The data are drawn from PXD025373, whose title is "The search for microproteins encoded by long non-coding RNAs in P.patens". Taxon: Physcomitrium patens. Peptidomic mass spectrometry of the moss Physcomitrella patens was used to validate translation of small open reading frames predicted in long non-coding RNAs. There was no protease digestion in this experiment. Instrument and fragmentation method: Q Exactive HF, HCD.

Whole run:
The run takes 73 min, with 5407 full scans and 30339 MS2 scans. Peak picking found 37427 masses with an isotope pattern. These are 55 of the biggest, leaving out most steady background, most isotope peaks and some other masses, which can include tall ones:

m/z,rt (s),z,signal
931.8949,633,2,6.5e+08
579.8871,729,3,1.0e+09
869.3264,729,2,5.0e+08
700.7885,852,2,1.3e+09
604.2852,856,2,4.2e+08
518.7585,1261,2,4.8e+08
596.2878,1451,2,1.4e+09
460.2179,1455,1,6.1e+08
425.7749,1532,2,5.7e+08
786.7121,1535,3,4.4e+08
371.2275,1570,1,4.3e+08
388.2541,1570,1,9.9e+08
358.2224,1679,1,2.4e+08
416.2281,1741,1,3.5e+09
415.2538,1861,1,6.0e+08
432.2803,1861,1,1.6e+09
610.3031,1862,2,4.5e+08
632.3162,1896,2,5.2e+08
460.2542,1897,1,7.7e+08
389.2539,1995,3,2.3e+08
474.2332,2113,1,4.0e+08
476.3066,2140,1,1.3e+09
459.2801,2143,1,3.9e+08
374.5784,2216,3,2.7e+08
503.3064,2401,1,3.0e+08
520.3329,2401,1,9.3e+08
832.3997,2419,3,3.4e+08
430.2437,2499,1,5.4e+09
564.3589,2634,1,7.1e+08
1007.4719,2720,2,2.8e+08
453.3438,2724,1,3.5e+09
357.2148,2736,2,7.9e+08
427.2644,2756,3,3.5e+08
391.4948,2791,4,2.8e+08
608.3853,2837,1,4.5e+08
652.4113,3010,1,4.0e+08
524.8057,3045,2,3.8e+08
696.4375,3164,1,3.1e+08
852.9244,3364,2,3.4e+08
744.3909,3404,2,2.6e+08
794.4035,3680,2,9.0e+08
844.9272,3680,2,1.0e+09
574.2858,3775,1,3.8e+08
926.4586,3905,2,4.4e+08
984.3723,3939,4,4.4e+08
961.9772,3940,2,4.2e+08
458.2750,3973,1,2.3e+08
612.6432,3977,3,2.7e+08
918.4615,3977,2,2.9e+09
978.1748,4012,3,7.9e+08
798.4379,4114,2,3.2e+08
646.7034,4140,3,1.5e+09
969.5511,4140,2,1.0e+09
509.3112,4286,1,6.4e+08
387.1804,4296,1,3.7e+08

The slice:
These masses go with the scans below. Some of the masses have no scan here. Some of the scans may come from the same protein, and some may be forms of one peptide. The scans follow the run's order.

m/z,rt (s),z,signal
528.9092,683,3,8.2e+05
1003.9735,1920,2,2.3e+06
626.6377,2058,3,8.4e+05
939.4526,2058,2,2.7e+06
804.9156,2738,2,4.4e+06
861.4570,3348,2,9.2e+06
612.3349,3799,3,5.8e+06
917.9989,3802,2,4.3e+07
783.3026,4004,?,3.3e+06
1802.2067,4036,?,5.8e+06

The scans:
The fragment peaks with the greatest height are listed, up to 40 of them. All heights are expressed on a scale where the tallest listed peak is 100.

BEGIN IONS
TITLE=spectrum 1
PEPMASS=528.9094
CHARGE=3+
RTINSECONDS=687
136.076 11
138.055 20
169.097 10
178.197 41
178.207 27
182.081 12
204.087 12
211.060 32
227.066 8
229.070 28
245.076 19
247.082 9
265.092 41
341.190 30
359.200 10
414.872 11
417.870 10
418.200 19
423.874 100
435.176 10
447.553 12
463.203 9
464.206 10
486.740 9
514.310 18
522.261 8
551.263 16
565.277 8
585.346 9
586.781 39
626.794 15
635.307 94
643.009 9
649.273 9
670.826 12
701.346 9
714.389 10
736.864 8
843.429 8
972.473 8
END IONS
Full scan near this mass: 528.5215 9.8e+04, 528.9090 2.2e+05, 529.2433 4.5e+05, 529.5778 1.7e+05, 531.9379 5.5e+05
Peak labels:
227.07 → b2-H2O
245.08 → b2
423.87 → y11+++
447.55 → y12+++
486.74 → y8++
514.31 → y4
551.26 → y9++
585.35 → y5
586.78 → y10++
626.79 → y11-NH3++
635.31 → y11++
670.83 → y12++
714.39 → y6
843.43 → y7
972.47 → y8
Putative IDs:
1) EDAPAEEEEAPRKN | secure

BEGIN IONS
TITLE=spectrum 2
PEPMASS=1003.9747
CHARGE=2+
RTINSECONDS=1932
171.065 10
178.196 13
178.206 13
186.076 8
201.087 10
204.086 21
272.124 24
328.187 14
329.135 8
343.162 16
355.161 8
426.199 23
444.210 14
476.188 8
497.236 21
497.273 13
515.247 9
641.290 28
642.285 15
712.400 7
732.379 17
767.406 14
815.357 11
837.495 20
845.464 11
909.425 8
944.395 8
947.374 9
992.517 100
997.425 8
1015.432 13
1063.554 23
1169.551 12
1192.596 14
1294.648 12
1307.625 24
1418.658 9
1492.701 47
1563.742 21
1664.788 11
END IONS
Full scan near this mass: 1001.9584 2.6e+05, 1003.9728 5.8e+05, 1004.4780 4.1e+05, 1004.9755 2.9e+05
Peak labels:
201.09 → int AE
272.12 → b3
343.16 → b4
426.20 → b5-H2O
444.21 → b5
497.24 → b6-H2O
497.27 → y4
515.25 → b6
767.41 → y7
815.36 → b9
944.40 → b10
992.52 → y9
997.43 → b11-H2O
1015.43 → b11
1063.55 → y10
1192.60 → y11
1307.63 → y12
1418.66 → y13-NH3
1492.70 → y14
1563.74 → y15
1664.79 → y16
Putative IDs:
1) AAEATAGQDEAPQGNVHVLE | secure

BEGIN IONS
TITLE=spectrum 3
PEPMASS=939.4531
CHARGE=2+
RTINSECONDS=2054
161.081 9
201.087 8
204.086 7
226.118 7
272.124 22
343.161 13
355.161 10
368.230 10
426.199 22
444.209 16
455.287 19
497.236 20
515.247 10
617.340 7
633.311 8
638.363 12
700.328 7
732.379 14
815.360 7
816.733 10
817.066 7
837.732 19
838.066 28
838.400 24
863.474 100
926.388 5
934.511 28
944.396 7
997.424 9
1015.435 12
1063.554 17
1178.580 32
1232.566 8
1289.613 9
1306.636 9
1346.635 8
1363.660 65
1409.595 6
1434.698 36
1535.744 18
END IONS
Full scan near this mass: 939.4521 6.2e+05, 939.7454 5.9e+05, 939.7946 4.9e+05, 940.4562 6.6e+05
Against scan 2, the neutral mass is about 129.04 Da lighter. The peaks in common include scan 2's b3, b4, b5, b6, b9, b10 and b11. Shifted by that mass: that scan's y4 to 368.23 (y3 here), y7 to 638.36 (y6 here), y9 to 863.47 (y8 here), y10 to 934.51 (y9 here), y11 to 1063.55 (y10 here).
Peak labels:
201.09 → int AE
226.12 → int PQ
272.12 → b3
343.16 → b4
368.23 → y3
426.20 → b5-H2O
444.21 → b5
497.24 → b6-H2O
515.25 → b6
633.31 → int PQGNVH
638.36 → y6
700.33 → b8
815.36 → b9
863.47 → y8
926.39 → b10-H2O
934.51 → y9
944.40 → b10
997.42 → b11-H2O
1015.44 → b11
1063.55 → y10
1178.58 → y11
1289.61 → y12-NH3
1306.64 → y12
1346.64 → y13-NH3
1363.66 → y13
1434.70 → y14
1535.74 → y15
Putative IDs:
1) AAEATAGQDEAPQGNVHVL | secure

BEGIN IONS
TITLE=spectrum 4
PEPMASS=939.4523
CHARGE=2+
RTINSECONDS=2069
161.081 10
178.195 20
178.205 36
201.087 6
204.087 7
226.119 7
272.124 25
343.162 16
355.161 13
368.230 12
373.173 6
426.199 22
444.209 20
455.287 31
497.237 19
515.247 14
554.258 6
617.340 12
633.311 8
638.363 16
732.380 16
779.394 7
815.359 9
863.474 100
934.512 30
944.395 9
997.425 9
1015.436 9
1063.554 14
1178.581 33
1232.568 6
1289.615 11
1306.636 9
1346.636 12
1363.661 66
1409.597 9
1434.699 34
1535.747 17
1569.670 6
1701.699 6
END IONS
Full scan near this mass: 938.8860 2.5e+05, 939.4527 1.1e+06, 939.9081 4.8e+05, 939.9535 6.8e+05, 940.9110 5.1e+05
The same precursor as scan 3 and at about the same time. Shared peaks include that scan's y8, y9, y10, y11, y12, y13, y14 and y15.
Peak labels:
201.09 → int AE
226.12 → int PQ
272.12 → b3
343.16 → b4
368.23 → y3
373.17 → int AEAT
426.20 → b5-H2O
444.21 → b5
497.24 → b6-H2O
515.25 → b6
554.26 → b7-H2O
633.31 → int PQGNVH
638.36 → y6
815.36 → b9
863.47 → y8
934.51 → y9
944.40 → b10
997.43 → b11-H2O
1015.44 → b11
1063.55 → y10
1178.58 → y11
1289.62 → y12-NH3
1306.64 → y12
1346.64 → y13-NH3
1363.66 → y13
1434.70 → y14
1535.75 → y15
Putative IDs:
1) AAEATAGQDEAPQGNVHVL | secure

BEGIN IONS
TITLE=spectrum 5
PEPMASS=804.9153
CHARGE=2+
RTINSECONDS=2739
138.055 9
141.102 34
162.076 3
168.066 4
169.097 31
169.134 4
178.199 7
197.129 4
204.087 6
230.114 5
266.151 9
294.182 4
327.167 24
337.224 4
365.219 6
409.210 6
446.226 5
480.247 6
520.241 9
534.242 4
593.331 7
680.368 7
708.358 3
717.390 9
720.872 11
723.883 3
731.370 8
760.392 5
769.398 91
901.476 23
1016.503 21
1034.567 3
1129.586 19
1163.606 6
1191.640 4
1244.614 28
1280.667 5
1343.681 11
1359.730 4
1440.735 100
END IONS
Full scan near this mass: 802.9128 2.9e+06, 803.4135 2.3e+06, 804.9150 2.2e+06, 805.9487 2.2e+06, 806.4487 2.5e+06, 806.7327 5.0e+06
Peak labels:
141.10 → a2
169.10 → b2
169.13 → int PV-CO
197.13 → int PV
266.15 → b3
294.18 → int PPV
337.22 → a4
365.22 → b4
409.21 → int PPVD
446.23 → y5
480.25 → b5
593.33 → b6
680.37 → b13++
708.36 → b7
720.87 → y14++
723.88 → b14++
731.37 → y7
760.39 → y15-H2O++
769.40 → y15++
901.48 → y9
1016.50 → y10
1034.57 → b10
1129.59 → y11
1163.61 → b11
1244.61 → y12
1343.68 → y13
1359.73 → b13
1440.74 → y14
Putative IDs:
1) APPVDIDGIREPVSGS | secure

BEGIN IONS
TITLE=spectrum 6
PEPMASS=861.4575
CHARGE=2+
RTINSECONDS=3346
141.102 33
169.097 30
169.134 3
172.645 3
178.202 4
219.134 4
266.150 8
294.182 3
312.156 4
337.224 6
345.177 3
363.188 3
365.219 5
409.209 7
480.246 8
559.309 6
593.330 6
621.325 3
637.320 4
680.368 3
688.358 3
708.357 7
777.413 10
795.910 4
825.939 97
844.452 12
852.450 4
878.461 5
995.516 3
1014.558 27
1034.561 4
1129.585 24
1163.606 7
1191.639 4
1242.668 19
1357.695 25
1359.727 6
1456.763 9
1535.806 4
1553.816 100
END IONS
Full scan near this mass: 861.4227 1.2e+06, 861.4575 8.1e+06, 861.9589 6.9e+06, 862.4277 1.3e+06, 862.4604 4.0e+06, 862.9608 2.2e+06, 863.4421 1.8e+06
Compared with scan 5, this peptide measures about 113.08 Da heavier. Recurring here: that scan's b4, b5, b6, b7, b10, b11, b13 and b13++. Moved by the same mass: that scan's y5 to 559.31 (y6 here), y7 to 844.45 (y8 here), y9 to 1014.56 (y10 here), y10 to 1129.59 (y11 here), y11 to 1242.67 (y12 here).
Peak labels:
141.10 → a2
169.10 → b2
219.13 → y2
266.15 → b3
294.18 → int PPV
312.16 → int PVD
337.22 → a4
345.18 → y4-H2O
363.19 → y4
365.22 → b4
409.21 → int PPVD
480.25 → b5
559.31 → y6
593.33 → b6
637.32 → int PPVDID
680.37 → b13++
688.36 → y7
708.36 → b7
777.41 → y15++
795.91 → b16++
825.94 → y16++
844.45 → y8
852.45 → precursor-H2O++
878.46 → b9
1014.56 → y10
1034.56 → b10
1129.59 → y11
1163.61 → b11
1242.67 → y12
1357.70 → y13
1359.73 → b13
1456.76 → y14
1535.81 → y15-H2O
1553.82 → y15
Putative IDs:
1) APPVDIDGIREPVSGSL | secure

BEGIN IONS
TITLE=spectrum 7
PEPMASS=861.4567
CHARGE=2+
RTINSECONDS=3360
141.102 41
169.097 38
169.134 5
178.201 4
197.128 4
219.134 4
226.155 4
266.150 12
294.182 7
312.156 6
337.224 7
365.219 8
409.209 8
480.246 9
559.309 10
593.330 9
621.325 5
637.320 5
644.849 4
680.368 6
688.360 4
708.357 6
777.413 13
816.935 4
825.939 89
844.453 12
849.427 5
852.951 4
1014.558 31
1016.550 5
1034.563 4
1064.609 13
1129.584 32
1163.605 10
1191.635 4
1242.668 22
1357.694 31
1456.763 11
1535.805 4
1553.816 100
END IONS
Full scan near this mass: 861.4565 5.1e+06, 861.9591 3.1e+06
Same precursor as scan 6 and at about the same time. Shared peaks include scan 6's y10, y11, y12, y13, y14, y15, y15++ and y16++.
Peak labels:
141.10 → a2
169.10 → b2
169.13 → int PV-CO
197.13 → int PV
219.13 → y2
266.15 → b3
294.18 → int PPV
312.16 → int PVD
337.22 → a4
365.22 → b4
409.21 → int PPVD
480.25 → b5
559.31 → y6
593.33 → b6
637.32 → int PPVDID
680.37 → b13++
708.36 → b7
777.41 → y15++
816.94 → y16-H2O++
825.94 → y16++
844.45 → y8
852.95 → precursor-NH3++
1014.56 → y10
1016.55 → b10-H2O
1034.56 → b10
1129.58 → y11
1163.61 → b11
1242.67 → y12
1357.69 → y13
1456.76 → y14
1535.81 → y15-H2O
1553.82 → y15
Putative IDs:
1) APPVDIDGIREPVSGSL | secure

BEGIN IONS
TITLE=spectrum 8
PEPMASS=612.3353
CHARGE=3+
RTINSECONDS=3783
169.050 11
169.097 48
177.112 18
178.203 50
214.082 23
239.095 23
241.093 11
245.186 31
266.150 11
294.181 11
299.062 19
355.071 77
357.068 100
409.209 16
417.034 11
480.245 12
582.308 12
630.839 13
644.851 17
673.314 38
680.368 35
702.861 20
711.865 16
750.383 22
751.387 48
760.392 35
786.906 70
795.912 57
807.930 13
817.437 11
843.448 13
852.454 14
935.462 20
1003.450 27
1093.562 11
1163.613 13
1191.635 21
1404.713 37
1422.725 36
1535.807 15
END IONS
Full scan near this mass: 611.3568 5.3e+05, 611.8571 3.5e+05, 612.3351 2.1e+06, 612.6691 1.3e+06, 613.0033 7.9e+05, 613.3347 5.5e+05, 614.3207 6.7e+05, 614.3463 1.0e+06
Relative to scan 6, this peptide measures about 113.08 Da heavier. The peaks in common include scan 6's b2, b3, b5, b11, b13++ and b16++.
Peak labels:
169.10 → b2
245.19 → y2
266.15 → b3
294.18 → int PPV
409.21 → int PPVD
480.25 → b5
582.31 → b11++
630.84 → b12++
680.37 → b13++
786.91 → b16-H2O++
795.91 → b16++
843.45 → b17-H2O++
852.45 → b17++
1163.61 → b11
Putative IDs:
1) APPVDIDGIREPVSGSLL | probable

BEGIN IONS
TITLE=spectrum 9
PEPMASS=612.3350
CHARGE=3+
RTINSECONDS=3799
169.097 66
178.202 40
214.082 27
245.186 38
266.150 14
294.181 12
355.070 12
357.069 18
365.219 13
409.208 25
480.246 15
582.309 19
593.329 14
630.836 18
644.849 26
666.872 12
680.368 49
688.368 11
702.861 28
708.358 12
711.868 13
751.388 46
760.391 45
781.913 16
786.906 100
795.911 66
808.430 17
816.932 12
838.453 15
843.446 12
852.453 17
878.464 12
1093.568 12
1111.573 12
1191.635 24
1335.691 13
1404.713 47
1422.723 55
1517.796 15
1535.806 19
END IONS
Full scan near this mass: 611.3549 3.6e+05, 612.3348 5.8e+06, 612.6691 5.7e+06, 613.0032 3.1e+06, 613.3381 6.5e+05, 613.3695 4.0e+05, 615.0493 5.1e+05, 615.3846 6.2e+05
Same precursor as scan 8 and at about the same time. Shared peaks include that scan's b3, b5, b11++, b12++, b13++, b16++, b17++ and y2.
Peak labels:
169.10 → b2
245.19 → y2
266.15 → b3
294.18 → int PPV
365.22 → b4
409.21 → int PPVD
480.25 → b5
582.31 → b11++
593.33 → b6
630.84 → b12++
680.37 → b13++
708.36 → b7
786.91 → b16-H2O++
795.91 → b16++
843.45 → b17-H2O++
852.45 → b17++
878.46 → b9
Putative IDs:
1) APPVDIDGIREPVSGSLL | secure

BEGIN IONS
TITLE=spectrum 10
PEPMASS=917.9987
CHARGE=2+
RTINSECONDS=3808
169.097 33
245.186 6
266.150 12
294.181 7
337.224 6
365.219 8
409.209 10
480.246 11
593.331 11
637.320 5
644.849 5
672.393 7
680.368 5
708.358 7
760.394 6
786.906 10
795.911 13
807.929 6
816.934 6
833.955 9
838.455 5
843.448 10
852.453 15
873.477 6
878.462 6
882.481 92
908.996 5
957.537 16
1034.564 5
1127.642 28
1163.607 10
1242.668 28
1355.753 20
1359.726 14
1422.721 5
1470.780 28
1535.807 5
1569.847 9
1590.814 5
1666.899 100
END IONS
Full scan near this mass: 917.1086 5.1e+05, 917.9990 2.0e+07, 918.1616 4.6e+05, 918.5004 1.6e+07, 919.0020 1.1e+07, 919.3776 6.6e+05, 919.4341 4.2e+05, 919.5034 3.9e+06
Same neutral mass as scan 9, in a different charge state and at about the same time. Shared peaks include that scan's b5, b6, b7, b9, b13++, b16++, b17++ and y2.
Peak labels:
169.10 → b2
245.19 → y2
266.15 → b3
294.18 → int PPV
337.22 → a4
365.22 → b4
409.21 → int PPVD
480.25 → b5
593.33 → b6
637.32 → int PPVDID
672.39 → y7
680.37 → b13++
708.36 → b7
786.91 → b16-H2O++
795.91 → b16++
833.96 → y16++
843.45 → b17-H2O++
852.45 → b17++
873.48 → y17-H2O++
878.46 → b9
882.48 → y17++
909.00 → precursor-H2O++
957.54 → y9
1034.56 → b10
1127.64 → y11
1163.61 → b11
1242.67 → y12
1355.75 → y13
1359.73 → b13
1470.78 → y14
1569.85 → y15
1590.81 → b16
1666.90 → y16
Putative IDs:
1) APPVDIDGIREPVSGSLL | secure

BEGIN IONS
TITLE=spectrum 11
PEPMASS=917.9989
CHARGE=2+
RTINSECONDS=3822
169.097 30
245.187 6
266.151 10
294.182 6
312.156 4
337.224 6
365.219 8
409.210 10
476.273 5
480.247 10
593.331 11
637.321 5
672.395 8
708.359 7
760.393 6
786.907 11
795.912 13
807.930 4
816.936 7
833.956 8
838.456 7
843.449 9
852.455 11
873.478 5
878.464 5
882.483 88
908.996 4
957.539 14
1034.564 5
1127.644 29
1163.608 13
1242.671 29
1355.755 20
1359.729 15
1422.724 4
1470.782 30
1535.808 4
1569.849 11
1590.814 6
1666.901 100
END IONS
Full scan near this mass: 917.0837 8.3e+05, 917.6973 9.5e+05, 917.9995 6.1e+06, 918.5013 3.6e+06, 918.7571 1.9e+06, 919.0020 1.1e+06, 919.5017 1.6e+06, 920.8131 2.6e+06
The same neutral mass as scan 9, at another charge and at about the same time. The peaks in common include that scan's b4, b5, b6, b7, b9, b16++, b17++ and y2.
Peak labels:
169.10 → b2
245.19 → y2
266.15 → b3
294.18 → int PPV
312.16 → int PVD
337.22 → a4
365.22 → b4
409.21 → int PPVD
476.27 → y5
480.25 → b5
593.33 → b6
637.32 → int PPVDID
672.40 → y7
708.36 → b7
786.91 → b16-H2O++
795.91 → b16++
833.96 → y16++
843.45 → b17-H2O++
852.46 → b17++
873.48 → y17-H2O++
878.46 → b9
882.48 → y17++
909.00 → precursor-H2O++
957.54 → y9
1034.56 → b10
1127.64 → y11
1163.61 → b11
1242.67 → y12
1355.76 → y13
1359.73 → b13
1470.78 → y14
1569.85 → y15
1590.81 → b16
1666.90 → y16
Putative IDs:
1) APPVDIDGIREPVSGSLL | secure

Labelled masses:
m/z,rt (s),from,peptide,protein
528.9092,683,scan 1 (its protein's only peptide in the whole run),EDAPAEEEEAPRKN,Uncharacterized protein (A0A2K1JBL5) (rests on one peptide)
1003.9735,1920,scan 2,AAEATAGQDEAPQGNVHVLE,Uncharacterized protein (A0A2K1KEH9)
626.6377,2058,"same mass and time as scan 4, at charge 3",AAEATAGQDEAPQGNVHVL,Uncharacterized protein (A0A2K1KEH9)
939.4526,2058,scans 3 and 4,AAEATAGQDEAPQGNVHVL,Uncharacterized protein (A0A2K1KEH9)
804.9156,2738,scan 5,APPVDIDGIREPVSGS,psbA
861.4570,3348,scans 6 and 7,APPVDIDGIREPVSGSL,psbA
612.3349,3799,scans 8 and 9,APPVDIDGIREPVSGSLL,psbA
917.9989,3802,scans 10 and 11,APPVDIDGIREPVSGSLL,psbA
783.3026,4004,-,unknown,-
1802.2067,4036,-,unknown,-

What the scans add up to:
- Scans 2, 3 and 4: 2 peptides of Uncharacterized protein (LOC112283607, A0A2K1KEH9). These scans cover residues 69-88 of its 189 residues.
- Scans 5, 6, 7, 8, 9, 10 and 11: 3 peptides of Photosystem II protein D1 (psbA, Q6YXN7). These scans cover residues 55-72 of its 353 residues.